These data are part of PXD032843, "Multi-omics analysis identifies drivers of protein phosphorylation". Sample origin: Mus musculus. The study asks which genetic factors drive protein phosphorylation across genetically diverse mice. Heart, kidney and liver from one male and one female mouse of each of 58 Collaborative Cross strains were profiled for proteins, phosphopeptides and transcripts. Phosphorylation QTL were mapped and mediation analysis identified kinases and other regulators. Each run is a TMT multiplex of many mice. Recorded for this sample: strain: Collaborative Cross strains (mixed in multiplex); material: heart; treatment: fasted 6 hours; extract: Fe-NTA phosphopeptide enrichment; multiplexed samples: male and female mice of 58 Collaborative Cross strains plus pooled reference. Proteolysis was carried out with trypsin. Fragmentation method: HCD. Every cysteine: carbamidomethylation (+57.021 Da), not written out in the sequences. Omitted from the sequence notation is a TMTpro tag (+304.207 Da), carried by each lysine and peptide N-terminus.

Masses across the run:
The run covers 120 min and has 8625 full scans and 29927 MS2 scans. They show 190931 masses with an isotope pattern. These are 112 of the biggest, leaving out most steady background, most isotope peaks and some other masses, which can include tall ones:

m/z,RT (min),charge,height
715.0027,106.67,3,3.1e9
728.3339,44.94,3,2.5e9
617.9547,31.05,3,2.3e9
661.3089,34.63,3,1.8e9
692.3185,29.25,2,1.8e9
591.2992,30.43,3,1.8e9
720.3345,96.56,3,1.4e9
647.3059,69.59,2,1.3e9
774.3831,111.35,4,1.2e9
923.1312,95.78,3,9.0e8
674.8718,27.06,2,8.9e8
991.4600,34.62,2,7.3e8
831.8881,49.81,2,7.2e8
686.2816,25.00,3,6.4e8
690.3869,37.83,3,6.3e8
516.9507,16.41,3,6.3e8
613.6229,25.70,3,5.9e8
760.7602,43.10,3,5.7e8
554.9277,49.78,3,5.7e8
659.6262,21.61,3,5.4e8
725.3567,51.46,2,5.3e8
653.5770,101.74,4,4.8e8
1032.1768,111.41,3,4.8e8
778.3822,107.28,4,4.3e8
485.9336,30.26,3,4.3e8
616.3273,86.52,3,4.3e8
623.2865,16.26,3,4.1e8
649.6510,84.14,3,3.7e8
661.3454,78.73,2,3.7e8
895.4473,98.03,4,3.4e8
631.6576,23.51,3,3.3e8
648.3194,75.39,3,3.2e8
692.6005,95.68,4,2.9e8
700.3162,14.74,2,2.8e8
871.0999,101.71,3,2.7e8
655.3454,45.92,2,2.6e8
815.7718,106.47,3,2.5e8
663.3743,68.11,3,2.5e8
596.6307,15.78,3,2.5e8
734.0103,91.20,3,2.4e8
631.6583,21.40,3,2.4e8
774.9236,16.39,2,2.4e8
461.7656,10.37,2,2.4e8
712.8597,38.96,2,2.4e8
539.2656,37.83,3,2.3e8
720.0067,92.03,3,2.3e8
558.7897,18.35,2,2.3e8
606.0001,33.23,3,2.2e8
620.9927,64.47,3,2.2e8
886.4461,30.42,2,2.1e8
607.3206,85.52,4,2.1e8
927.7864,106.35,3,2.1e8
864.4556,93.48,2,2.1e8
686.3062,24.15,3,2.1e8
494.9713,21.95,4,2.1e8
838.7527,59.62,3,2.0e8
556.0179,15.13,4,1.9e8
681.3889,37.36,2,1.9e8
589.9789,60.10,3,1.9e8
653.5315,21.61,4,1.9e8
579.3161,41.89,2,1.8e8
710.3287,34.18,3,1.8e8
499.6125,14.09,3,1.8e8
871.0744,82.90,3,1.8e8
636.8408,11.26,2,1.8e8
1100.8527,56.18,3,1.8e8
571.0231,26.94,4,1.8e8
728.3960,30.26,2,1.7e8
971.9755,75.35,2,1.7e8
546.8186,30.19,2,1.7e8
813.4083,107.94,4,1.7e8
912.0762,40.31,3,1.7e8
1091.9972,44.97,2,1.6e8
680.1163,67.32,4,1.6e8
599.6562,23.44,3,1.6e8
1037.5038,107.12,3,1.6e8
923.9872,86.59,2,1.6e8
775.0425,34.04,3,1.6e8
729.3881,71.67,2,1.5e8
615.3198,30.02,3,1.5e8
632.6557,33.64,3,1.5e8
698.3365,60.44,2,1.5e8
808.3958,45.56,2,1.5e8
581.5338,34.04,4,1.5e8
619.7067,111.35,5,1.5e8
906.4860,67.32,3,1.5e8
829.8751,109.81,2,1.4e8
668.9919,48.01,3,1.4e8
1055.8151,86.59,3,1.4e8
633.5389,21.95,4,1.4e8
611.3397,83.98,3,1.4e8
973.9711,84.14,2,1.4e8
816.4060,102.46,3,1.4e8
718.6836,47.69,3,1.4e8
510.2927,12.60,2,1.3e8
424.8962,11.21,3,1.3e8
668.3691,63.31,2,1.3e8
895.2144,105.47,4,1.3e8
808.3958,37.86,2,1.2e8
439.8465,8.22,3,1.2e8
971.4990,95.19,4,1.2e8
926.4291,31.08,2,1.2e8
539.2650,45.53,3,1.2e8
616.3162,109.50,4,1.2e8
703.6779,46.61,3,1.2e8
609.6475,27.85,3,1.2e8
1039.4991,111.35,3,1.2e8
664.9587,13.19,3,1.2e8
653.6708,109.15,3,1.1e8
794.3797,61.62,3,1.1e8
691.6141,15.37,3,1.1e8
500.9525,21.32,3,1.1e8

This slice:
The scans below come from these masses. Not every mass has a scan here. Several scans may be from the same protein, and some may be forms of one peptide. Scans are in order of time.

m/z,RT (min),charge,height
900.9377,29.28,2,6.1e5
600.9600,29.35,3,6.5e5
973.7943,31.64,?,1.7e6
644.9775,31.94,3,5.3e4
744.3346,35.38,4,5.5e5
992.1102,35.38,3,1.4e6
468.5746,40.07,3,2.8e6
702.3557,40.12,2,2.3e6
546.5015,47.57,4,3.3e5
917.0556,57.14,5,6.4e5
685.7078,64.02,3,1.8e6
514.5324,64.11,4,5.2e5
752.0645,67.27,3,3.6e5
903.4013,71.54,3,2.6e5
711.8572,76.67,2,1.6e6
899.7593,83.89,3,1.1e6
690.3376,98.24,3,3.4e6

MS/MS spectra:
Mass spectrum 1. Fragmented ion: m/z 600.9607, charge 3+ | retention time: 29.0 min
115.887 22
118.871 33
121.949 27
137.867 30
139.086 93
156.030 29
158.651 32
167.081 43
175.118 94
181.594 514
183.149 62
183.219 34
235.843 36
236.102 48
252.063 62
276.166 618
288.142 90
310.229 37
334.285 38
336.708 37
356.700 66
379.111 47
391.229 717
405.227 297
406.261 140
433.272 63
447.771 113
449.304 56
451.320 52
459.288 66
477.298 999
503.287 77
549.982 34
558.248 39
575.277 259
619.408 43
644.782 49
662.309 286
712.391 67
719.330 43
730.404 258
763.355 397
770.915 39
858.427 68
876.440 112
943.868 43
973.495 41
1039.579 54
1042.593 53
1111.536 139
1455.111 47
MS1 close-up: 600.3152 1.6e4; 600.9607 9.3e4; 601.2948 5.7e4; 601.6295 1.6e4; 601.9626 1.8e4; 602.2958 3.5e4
Ion assignments: 175.118 is y1 +R, 276.166 is y2 +T, 575.277 is y5 +PSD, 288.142 is y5++, 662.309 is y6 +S, 763.355 is y7 +T, 876.440 is y8 +L, 973.495 is y9 +P, 406.261 is b1 +T, 477.298 is b2 +A, 558.248 is y5-NH3, 858.427 is y8-H2O, 459.288 is b2-H2O, 730.404 is b5-H3PO4, 449.304 is a2
Rank 1: TAPSS[Phospho]PLTSPSDTR (80%) / TAPS[Phospho]SPLTSPSDTR (20%)
Too few site-determining ions to place the modification firmly.
Source protein: Testis-expressed protein 2 (Tex2, Q6ZPJ0)

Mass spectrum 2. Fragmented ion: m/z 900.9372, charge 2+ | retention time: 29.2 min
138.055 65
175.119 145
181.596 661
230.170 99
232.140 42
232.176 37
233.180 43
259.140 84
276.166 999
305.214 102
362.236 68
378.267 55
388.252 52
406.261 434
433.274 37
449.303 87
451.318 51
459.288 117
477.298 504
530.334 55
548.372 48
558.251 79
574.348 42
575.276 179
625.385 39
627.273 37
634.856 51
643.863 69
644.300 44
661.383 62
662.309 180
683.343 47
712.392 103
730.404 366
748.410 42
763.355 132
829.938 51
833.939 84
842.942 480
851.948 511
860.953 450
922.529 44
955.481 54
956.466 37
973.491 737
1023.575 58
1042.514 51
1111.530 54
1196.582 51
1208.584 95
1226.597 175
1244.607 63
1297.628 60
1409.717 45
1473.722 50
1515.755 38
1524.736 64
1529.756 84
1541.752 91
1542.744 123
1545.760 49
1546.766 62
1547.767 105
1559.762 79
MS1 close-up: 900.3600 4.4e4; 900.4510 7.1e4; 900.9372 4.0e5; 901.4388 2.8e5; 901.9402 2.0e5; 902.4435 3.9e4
Ion assignments: 175.119 is y1 +R, 276.166 is y2 +T, 575.276 is y5 +PSD, 662.309 is y6 +S, 763.355 is y7 +T, 973.491 is y9 +PL, 406.261 is b1 +T, 477.298 is b2 +A, 574.348 is b3 +P, 661.383 is b4 +S, 1226.597 is b9, 259.140 is y2-NH3, 558.251 is y5-NH3, 644.300 is y6-H2O, 955.481 is y9-H2O, 956.466 is y9-NH3, 1042.514 is y10-H3PO4, 1297.628 is y13-H3PO4, 459.288 is b2-H2O, 730.404 is b5-H3PO4, 1208.584 is b9-H2O, 378.267 is a1, 449.303 is a2, 851.948 is parent-H3PO4++, 305.214 is whole tag
Rank 1: TAPSS[Phospho]PLTSPSDTR (99%)
Source protein: Testis-expressed protein 2 (Tex2, Q6ZPJ0)

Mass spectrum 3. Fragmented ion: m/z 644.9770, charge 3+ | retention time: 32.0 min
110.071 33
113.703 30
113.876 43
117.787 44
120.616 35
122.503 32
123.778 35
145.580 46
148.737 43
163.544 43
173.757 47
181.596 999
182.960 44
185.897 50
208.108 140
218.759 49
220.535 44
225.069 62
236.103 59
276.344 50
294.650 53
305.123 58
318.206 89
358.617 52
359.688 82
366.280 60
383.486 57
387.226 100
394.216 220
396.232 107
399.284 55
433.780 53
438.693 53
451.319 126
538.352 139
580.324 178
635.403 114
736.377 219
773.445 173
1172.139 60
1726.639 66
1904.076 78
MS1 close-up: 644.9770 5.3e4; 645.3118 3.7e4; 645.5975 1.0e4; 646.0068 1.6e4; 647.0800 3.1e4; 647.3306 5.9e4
Ion assignments: 451.319 is y1 +K, 538.352 is y2 +S, 635.403 is y3 +P, 318.206 is y3++, 580.324 is b3 +TSS, 396.232 is y5-H3PO4++, 736.377 is b5-H3PO4
Rank 1: TSSSS[Phospho]PLSS[Phospho]PSK (65%) / TSSSS[Phospho]PLS[Phospho]SPSK (15%) / TSSS[Phospho]SPLSS[Phospho]PSK (15%)
Too few site-determining ions to place the modification firmly.
Source protein: Testis-expressed protein 2 (Tex2, Q6ZPJ0)

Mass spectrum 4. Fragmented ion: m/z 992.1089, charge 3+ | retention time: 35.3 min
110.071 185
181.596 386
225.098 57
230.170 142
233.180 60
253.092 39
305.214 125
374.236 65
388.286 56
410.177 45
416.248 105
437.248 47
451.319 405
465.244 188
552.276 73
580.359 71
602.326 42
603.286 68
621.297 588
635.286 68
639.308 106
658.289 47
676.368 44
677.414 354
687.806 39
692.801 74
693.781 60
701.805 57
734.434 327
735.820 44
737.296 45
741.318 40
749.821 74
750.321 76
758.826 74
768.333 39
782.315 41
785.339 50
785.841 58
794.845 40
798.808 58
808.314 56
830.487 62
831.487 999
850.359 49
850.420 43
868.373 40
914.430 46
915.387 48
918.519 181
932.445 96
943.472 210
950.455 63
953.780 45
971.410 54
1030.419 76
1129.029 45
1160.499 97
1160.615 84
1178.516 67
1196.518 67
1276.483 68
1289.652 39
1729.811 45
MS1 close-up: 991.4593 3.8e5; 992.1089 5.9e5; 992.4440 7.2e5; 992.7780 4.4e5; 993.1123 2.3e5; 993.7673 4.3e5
Ion assignments: 451.319 is y1 +K, 580.359 is y2 +E, 677.414 is y3 +P, 734.434 is y4 +G, 831.487 is y5 +P, 416.248 is y5++, 918.519 is y6 +S, 1160.615 is y9 +GGQ, 1289.652 is y10 +E, 465.244 is b1 +C, 552.276 is b2 +S, 915.387 is b5 +S[Phospho]PV, 1030.419 is b6 +D, 1276.483 is b8 +MD, 621.297 is b3-H3PO4, 932.445 is b6-H3PO4, 1178.516 is b8-H3PO4, 658.289 is b9-H3PO4++, 701.805 is b10-H3PO4++, 758.826 is b11-H3PO4++, 798.808 is b11-H2O++, 437.248 is a1, 225.098 is int HS, 253.092 is int DH, 410.177 is int HSNA, 110.071 is imm(H), 305.214 is whole tag
Rank 1: CSS[Phospho]PVDMDHSNAEGGQSPGPEK (98%)
Source protein: Serine/threonine-protein phosphatase 6 regulatory subunit 2 (Ppp6r2, Q8R3Q2)

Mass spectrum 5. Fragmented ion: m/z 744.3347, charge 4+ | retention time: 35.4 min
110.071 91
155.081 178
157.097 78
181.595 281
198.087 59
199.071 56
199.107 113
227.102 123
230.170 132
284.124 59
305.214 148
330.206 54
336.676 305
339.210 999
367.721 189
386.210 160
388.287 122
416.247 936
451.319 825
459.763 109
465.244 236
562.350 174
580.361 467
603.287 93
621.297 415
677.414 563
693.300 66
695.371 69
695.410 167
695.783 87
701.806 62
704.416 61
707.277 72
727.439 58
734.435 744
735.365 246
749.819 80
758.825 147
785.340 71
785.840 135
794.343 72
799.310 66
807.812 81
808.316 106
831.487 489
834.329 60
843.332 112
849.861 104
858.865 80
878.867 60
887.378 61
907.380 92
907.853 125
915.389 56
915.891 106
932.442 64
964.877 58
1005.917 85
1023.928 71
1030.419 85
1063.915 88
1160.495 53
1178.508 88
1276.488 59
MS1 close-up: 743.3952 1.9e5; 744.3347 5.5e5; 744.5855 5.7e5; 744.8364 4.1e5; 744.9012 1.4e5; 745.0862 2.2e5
The same neutral mass as scan 4, at another charge and at about the same time. The peaks in common include that scan's b6, b8, y1, y2, y3, y4, y5 and y5++.
Ion assignments: 451.319 is y1 +K, 580.361 is y2 +E, 677.414 is y3 +P, 339.210 is y3++, 734.435 is y4 +G, 367.721 is y4++, 831.487 is y5 +P, 416.247 is y5++, 459.763 is y6++ +S, 465.244 is b1 +C, 915.389 is b5, 1030.419 is b6 +D, 1276.488 is b8 +MD, 707.277 is b9++ +H, 807.812 is b11++ +SN, 843.332 is b12++ +A, 907.853 is b13++ +E, 964.877 is b15++ +GG, 562.350 is y2-H2O, 330.206 is y3-H2O++, 621.297 is b3-H3PO4, 932.442 is b6-H3PO4, 1178.508 is b8-H3PO4, 701.806 is b10-H3PO4++, 758.825 is b11-H3PO4++, 794.343 is b12-H3PO4++, 834.329 is b12-H2O++, 858.865 is b13-H3PO4++, 887.378 is b14-H3PO4++, 915.891 is b15-H3PO4++, 1063.915 is b17-NH3++, 155.081 is int PG, 199.107 is int PE-CO, 227.102 is int PE, 284.124 is int GPE, 110.071 is imm(H), 305.214 is whole tag, 808.316 is b11++ 13C
Rank 1: CSS[Phospho]PVDMDHSNAEGGQSPGPEK (85%) / CS[Phospho]SPVDMDHSNAEGGQSPGPEK (15%)
Too few site-determining ions to place the modification firmly.
Source protein: Serine/threonine-protein phosphatase 6 regulatory subunit 2 (Ppp6r2, Q8R3Q2)

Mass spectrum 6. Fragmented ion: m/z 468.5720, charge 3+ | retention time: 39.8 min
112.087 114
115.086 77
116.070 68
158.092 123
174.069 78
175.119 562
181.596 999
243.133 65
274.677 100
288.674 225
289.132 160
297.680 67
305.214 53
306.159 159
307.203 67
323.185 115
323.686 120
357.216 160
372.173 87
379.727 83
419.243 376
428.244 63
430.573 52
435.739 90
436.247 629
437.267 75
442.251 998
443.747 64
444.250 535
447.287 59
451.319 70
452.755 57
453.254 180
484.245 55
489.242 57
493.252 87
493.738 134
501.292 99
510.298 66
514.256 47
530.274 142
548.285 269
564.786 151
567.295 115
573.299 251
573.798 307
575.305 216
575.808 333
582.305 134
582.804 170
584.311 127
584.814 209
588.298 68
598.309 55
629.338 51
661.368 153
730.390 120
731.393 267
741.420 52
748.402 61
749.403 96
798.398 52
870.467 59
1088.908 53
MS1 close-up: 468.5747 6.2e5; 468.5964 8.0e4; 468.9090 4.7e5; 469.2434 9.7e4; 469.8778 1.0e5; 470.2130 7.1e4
Ion assignments: 175.119 is y1 +R, 306.159 is y2 +M, 419.243 is y3 +I, 548.285 is y4 +E, 661.368 is y5 +L, 288.674 is b2++ +DR, 372.173 is b3++ +S[Phospho], 158.092 is y1-NH3, 289.132 is y2-NH3, 530.274 is y4-H2O, 730.390 is y6-H3PO4, 443.747 is y7-H3PO4++, 323.185 is b3-H3PO4++, 379.727 is b4-H3PO4++, 444.250 is b5-H3PO4++, 112.087 is imm(R-NH3), 305.214 is whole tag
Rank 1: DRS[Phospho]LEIMR (99%)
Source protein: Secreted phosphoprotein 24 (Spp2, Q8K1I3)

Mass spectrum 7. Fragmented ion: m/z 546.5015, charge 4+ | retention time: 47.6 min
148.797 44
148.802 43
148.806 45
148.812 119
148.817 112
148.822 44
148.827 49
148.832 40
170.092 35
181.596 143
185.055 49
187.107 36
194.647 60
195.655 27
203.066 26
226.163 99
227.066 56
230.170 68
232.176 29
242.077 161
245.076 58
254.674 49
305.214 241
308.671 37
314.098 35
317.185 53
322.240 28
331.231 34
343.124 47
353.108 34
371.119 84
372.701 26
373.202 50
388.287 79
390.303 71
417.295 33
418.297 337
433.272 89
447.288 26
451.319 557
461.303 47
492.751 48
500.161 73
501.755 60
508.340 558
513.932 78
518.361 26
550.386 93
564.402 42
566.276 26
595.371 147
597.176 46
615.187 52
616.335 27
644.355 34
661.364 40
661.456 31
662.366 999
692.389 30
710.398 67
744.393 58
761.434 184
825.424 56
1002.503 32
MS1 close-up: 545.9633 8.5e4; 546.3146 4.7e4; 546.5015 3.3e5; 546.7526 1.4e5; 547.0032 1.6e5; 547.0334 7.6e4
Ion assignments: 451.319 is y1 +K, 226.163 is y1++, 508.340 is y2 +G, 254.674 is y2++, 595.371 is y3 +S, 710.398 is y4 +D, 825.424 is y5 +D, 418.297 is b1 +I, 662.366 is b3 +ED, 761.434 is b4 +V, 692.389 is y4-H2O, 644.355 is b3-H2O, 1002.503 is b7-H3PO4, 390.303 is a1, 185.055 is int DS-H2O, 203.066 is int DS, 227.066 is int ED-H2O, 245.076 is int ED, 305.214 is whole tag
Rank 1: IEDVGS[Phospho]DEEDDSGK (99%)
Source protein: Heat shock protein HSP 90-beta (Hsp90ab1, P11499)

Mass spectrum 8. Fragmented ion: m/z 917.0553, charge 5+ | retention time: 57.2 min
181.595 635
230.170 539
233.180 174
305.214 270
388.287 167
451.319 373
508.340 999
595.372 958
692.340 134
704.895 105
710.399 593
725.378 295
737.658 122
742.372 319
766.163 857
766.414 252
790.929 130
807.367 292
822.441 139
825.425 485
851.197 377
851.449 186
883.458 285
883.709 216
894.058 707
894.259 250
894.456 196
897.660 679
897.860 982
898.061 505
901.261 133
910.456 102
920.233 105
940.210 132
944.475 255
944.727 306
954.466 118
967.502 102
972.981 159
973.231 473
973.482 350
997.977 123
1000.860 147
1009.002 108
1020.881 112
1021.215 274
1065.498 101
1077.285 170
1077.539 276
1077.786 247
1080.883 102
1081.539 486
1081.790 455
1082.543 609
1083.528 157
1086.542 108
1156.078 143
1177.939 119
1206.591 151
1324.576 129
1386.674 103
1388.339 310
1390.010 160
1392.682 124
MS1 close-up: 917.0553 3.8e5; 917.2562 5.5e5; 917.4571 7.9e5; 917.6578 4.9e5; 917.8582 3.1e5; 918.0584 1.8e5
Compared with scan 7, this peptide measures about 2398.26 Da heavier. The peaks in common include scan 7's y1, y2, y3, y4 and y5.
Ion assignments: 451.319 is y1 +K, 508.340 is y2 +G, 595.372 is y3 +S, 710.399 is y4 +D, 825.425 is y5 +D, 954.466 is y6 +E, 692.340 is b3 +EEE, 807.367 is b4 +D, 742.372 is b7++ +KED, 725.378 is b10+++ +EEK, 1020.881 is b15+++, 1065.498 is y7-H2O, 1324.576 is y10-H3PO4, 305.214 is whole tag, 1021.215 is b15+++ 13C
Rank 1: EEEDKEDEEKPKIEDVGS[Phospho]DEEDDSGK (99%)
Source protein: Heat shock protein HSP 90-beta (Hsp90ab1, P11499)

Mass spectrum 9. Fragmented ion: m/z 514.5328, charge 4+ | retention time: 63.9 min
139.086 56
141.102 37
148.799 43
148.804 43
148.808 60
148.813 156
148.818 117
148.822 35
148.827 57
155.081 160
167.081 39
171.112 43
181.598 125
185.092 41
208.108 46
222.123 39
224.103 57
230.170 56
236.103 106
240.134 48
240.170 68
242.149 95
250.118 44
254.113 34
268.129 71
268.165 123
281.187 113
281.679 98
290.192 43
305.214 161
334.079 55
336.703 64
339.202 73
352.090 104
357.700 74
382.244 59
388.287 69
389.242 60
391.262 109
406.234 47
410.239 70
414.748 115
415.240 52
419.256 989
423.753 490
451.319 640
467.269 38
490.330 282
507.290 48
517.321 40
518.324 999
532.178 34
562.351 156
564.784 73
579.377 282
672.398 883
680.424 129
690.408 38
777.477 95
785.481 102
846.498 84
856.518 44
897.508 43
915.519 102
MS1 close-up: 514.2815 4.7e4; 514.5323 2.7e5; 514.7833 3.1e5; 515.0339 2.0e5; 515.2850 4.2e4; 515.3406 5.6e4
Ion assignments: 451.319 is y1 +K, 579.377 is y2 +Q, 290.192 is y2++, 680.424 is y3 +T, 777.477 is y4 +P, 389.242 is y4++, 564.784 is y7++ +PSS[Phospho], 419.256 is b1 +N, 518.324 is b2 +V, 672.398 is b4 +PG, 785.481 is b5 +L, 856.518 is b6 +A, 562.351 is y2-NH3, 281.679 is y2-NH3++, 846.498 is y5-H3PO4, 423.753 is y5-H3PO4++, 467.269 is y6-H3PO4++, 391.262 is a1, 490.330 is a2, 155.081 is int PG, 167.081 is int PS-H2O, 171.112 is int GL, 185.092 is int PS, 240.134 is int AAP, 242.149 is int GLA, 268.165 is int PGL, 334.079 is int PSS[Phospho]-H2O, 339.202 is int PGLA, 352.090 is int PSS[Phospho], 410.239 is int PGLAA, 507.290 is int PGLAAP, 305.214 is whole tag
Rank 1: NVPGLAAPSS[Phospho]PTQK (95%)
Source protein: Serine/threonine-protein phosphatase 6 regulatory subunit 2 (Ppp6r2, Q8R3Q2)

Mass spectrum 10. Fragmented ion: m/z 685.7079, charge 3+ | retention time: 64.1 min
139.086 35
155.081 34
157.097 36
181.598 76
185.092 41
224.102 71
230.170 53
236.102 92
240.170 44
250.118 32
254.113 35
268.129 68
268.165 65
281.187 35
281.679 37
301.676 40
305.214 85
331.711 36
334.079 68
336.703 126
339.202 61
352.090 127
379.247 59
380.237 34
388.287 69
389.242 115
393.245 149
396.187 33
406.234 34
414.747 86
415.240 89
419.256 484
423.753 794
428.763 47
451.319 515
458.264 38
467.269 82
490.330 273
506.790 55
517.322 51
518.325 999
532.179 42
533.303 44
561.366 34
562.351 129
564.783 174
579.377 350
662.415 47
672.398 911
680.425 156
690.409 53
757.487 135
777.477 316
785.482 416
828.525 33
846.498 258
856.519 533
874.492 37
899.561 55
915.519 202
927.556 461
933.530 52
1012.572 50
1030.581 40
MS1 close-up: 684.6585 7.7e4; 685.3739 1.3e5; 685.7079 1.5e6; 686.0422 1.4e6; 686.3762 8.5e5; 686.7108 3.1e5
The same neutral mass as scan 9, in a different charge state and at about the same time. Recurring here: that scan's b5, b6, y1, y2, y3, y4, y4++ and y7++.
Ion assignments: 451.319 is y1 +K, 579.377 is y2 +Q, 680.425 is y3 +T, 777.477 is y4 +P, 389.242 is y4++, 564.783 is y7++ +PSS[Phospho], 419.256 is b1 +N, 518.325 is b2 +V, 672.398 is b4 +PG, 785.482 is b5 +L, 856.519 is b6 +A, 927.556 is b7 +A, 561.366 is y2-H2O, 562.351 is y2-NH3, 281.679 is y2-NH3++, 662.415 is y3-H2O, 331.711 is y3-H2O++, 380.237 is y4-H2O++, 846.498 is y5-H3PO4, 423.753 is y5-H3PO4++, 933.530 is y6-H3PO4, 467.269 is y6-H3PO4++, 1030.581 is y7-H3PO4, 490.330 is a2, 757.487 is a5, 828.525 is a6, 899.561 is a7, 155.081 is int PG, 157.097 is int PS-CO, 185.092 is int PS, 268.165 is int PGL, 334.079 is int PSS[Phospho]-H2O, 339.202 is int PGLA, 352.090 is int PSS[Phospho], 305.214 is whole tag
Rank 1: NVPGLAAPSS[Phospho]PTQK (98%)
Source protein: Serine/threonine-protein phosphatase 6 regulatory subunit 2 (Ppp6r2, Q8R3Q2)

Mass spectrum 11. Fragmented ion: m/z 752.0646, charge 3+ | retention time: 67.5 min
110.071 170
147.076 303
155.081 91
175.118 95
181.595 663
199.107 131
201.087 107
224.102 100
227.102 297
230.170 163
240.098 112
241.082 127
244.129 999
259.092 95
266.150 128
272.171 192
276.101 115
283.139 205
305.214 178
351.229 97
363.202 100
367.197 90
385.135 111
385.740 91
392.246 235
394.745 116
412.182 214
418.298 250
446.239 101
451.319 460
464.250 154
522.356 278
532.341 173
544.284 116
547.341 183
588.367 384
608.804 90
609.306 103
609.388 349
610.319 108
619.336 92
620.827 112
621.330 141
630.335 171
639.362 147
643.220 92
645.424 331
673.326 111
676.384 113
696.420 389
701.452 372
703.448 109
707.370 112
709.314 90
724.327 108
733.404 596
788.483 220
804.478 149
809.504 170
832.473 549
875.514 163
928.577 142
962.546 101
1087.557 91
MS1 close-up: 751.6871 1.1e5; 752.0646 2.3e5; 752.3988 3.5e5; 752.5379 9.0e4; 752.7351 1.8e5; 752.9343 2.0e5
Ion assignments: 451.319 is y1 +K, 522.356 is y2 +A, 609.388 is y3 +S, 696.420 is y4 +S, 809.504 is y5 +L, 392.246 is b1 +S, 588.367 is b3 +PV, 701.452 is b4 +L, 788.483 is b5 +S, 875.514 is b6 +S, 962.546 is b7 +S, 305.214 is whole tag
Rank 1: SPVLSSSAS[Phospho]SSALSSAK (45%) / SPVLSSSASS[Phospho]SALSSAK (30%) / SPVLSSSASSS[Phospho]ALSSAK (20%)
Too few site-determining ions to place the modification firmly.
Source protein: Testis-expressed protein 2 (Tex2, Q6ZPJ0)

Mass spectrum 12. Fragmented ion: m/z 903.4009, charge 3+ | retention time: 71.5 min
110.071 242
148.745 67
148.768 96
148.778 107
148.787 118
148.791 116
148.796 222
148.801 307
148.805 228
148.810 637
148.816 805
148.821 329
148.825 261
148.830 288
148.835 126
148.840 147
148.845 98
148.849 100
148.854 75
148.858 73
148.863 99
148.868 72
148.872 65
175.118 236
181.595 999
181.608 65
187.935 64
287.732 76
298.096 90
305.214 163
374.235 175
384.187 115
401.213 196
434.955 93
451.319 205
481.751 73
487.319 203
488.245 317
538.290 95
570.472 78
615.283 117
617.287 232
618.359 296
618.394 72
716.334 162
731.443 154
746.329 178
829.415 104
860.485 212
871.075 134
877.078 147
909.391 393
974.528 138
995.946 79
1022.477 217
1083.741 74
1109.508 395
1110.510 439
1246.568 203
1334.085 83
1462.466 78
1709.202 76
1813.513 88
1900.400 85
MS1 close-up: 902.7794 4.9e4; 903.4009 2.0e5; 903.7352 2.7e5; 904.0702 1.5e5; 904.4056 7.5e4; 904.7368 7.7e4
Ion assignments: 175.118 is y1 +R, 401.213 is y3 +PE, 488.245 is y4 +S, 617.287 is y5 +E, 746.329 is y6 +E, 909.391 is y7 +Y, 1022.477 is y8 +I, 1109.508 is y9 +S, 1246.568 is y10 +H, 716.334 is b3 +S[Phospho]LM, 829.415 is b4 +L, 384.187 is y3-NH3, 487.319 is b2-H3PO4, 618.359 is b3-H3PO4, 731.443 is b4-H3PO4, 860.485 is b5-H3PO4, 974.528 is b6-H3PO4, 110.071 is imm(H), 305.214 is whole tag, 1110.510 is y9 13C
Rank 1: S[Phospho]LMLENTECHSIYEESPER (99%)
Source protein: WD repeat-containing protein 47 (Wdr47, Q8CGF6)

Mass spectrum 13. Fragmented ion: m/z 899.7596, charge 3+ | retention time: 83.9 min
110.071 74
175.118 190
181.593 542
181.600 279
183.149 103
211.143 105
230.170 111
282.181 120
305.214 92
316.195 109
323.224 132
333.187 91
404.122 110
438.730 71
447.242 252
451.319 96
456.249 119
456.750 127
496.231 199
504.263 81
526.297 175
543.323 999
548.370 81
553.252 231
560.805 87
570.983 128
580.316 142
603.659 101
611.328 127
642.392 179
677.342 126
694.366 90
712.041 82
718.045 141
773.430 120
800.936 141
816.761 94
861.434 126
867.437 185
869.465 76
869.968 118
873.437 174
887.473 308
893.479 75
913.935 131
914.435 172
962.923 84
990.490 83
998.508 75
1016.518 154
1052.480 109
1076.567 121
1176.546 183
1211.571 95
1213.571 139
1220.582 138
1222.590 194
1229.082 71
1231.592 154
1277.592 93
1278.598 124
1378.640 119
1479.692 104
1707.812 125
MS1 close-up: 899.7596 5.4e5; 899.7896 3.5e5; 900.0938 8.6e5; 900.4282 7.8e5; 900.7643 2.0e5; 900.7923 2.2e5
Ion assignments: 175.118 is y1 +R, 333.187 is y3 +AS, 543.323 is y5 +PL, 642.392 is y6 +V, 773.430 is y7 +M, 887.473 is y8 +N, 1016.518 is y9 +E, 1176.546 is y10 +C, 1277.592 is y11 +T, 1378.640 is y12 +T, 1479.692 is y13 +T, 496.231 is b5++, 553.252 is b6++ +N, 962.923 is b13++, 526.297 is y5-NH3, 869.465 is y8-H2O, 998.508 is y9-H2O, 316.195 is b3-H3PO4++, 893.479 is b5-H3PO4, 447.242 is b5-H3PO4++, 504.263 is b6-H3PO4++, 560.805 is b7-H3PO4++, 611.328 is b8-H3PO4++, 913.935 is b13-H3PO4++, 183.149 is int PL-CO, 211.143 is int PL, 282.181 is int PLA, 404.122 is int CEN, 305.214 is whole tag, 914.435 is b13-H3PO4++ 13C, 1278.598 is y11 13C
Rank 1: T[Phospho]RSFDNLTTTCENMVPLASR (55%) / TRS[Phospho]FDNLTTTCENMVPLASR (40%)
Too few site-determining ions to place the modification firmly.
Source protein: Phosphatidylinositol-3,5-bisphosphate 3-phosphatase MTMR3 (Mtmr3, Q8K296)

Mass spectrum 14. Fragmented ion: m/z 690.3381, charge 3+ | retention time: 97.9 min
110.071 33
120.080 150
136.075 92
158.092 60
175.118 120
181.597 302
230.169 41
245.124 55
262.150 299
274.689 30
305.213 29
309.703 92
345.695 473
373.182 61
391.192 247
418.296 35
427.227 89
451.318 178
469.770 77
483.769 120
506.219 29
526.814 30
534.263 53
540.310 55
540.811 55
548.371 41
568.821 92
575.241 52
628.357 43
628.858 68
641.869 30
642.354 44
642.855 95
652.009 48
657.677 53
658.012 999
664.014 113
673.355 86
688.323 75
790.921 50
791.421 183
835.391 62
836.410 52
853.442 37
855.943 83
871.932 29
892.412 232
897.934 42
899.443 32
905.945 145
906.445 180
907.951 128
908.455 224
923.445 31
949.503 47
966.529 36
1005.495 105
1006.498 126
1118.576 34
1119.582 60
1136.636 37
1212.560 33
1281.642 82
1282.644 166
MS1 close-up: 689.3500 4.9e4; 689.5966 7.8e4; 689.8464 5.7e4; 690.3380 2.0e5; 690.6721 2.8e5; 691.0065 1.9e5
Ion assignments: 175.118 is y1 +R, 262.150 is y2 +S, 391.192 is y3 +E, 506.219 is y4 +D, 345.695 is b3++ +RND, 853.442 is b4 +Y, 427.227 is b4++, 966.529 is b5 +L, 483.769 is b5++, 540.310 is b6++ +L, 1136.636 is b7 +G, 568.821 is b7++, 642.354 is b8++ +F, 158.092 is y1-NH3, 245.124 is y2-NH3, 373.182 is y3-H2O, 575.241 is y5-H3PO4, 688.323 is y6-H3PO4, 835.391 is y7-H3PO4, 892.412 is y8-H3PO4, 1005.495 is y9-H3PO4, 1118.576 is y10-H3PO4, 1281.642 is y11-H3PO4, 673.355 is b3-NH3, 949.503 is b5-NH3, 790.921 is b11-H3PO4++, 657.677 is parent-H3PO4+++, 120.080 is imm(F), 136.075 is imm(Y), 305.213 is whole tag, 540.811 is b6++ 13C, 1006.498 is y9-H3PO4 13C
Rank 1: RNDYLLGFLS[Phospho]DESR (99%)
Source protein: Secreted phosphoprotein 24 (Spp2, Q8K1I3)

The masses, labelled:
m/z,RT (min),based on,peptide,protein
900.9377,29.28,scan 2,TAPSS[Phospho]PLTSPSDTR,Tex2
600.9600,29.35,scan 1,TAPSS[Phospho]PLTSPSDTR (site uncertain),Tex2
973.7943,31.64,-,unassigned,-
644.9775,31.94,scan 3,TSSSS[Phospho]PLSS[Phospho]PSK (site uncertain),Tex2
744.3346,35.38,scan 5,CSS[Phospho]PVDMDHSNAEGGQSPGPEK (site uncertain),Ppp6r2
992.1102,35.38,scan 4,CSS[Phospho]PVDMDHSNAEGGQSPGPEK,Ppp6r2
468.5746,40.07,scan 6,DRS[Phospho]LEIMR,Spp2
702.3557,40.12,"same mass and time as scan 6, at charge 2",DRS[Phospho]LEIMR,Spp2
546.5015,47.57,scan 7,IEDVGS[Phospho]DEEDDSGK,Hsp90ab1
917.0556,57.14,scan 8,EEEDKEDEEKPKIEDVGS[Phospho]DEEDDSGK,Hsp90ab1
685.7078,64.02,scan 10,NVPGLAAPSS[Phospho]PTQK,Ppp6r2
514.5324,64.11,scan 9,NVPGLAAPSS[Phospho]PTQK,Ppp6r2
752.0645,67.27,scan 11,SPVLSSSAS[Phospho]SSALSSAK (site uncertain),Tex2
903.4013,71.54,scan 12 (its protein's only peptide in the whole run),S[Phospho]LMLENTECHSIYEESPER,Wdr47 (rests on one peptide)
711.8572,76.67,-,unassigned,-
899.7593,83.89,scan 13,T[Phospho]RSFDNLTTTCENMVPLASR (site uncertain),Mtmr3
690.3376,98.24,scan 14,RNDYLLGFLS[Phospho]DESR,Spp2

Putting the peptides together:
- Scans 1, 2, 3 and 11: 3 peptides of Testis-expressed protein 2 (Tex2, Q6ZPJ0). These scans cover residues 157-185 and 261-274 of its 1128 residues.
- Scans 4, 5, 9 and 10: 2 peptides of Serine/threonine-protein phosphatase 6 regulatory subunit 2 (Ppp6r2, Q8R3Q2). These scans cover residues 661-674 and 744-765 of its 923 residues.
- Scans 6 and 14: 2 peptides of Secreted phosphoprotein 24 (Spp2, Q8K1I3). These scans cover residues 153-166 and 172-179 of its 203 residues.
- Scans 7 and 8: 2 peptides of Heat shock protein HSP 90-beta (Hsp90ab1, P11499). These scans cover residues 238-263 of its 724 residues.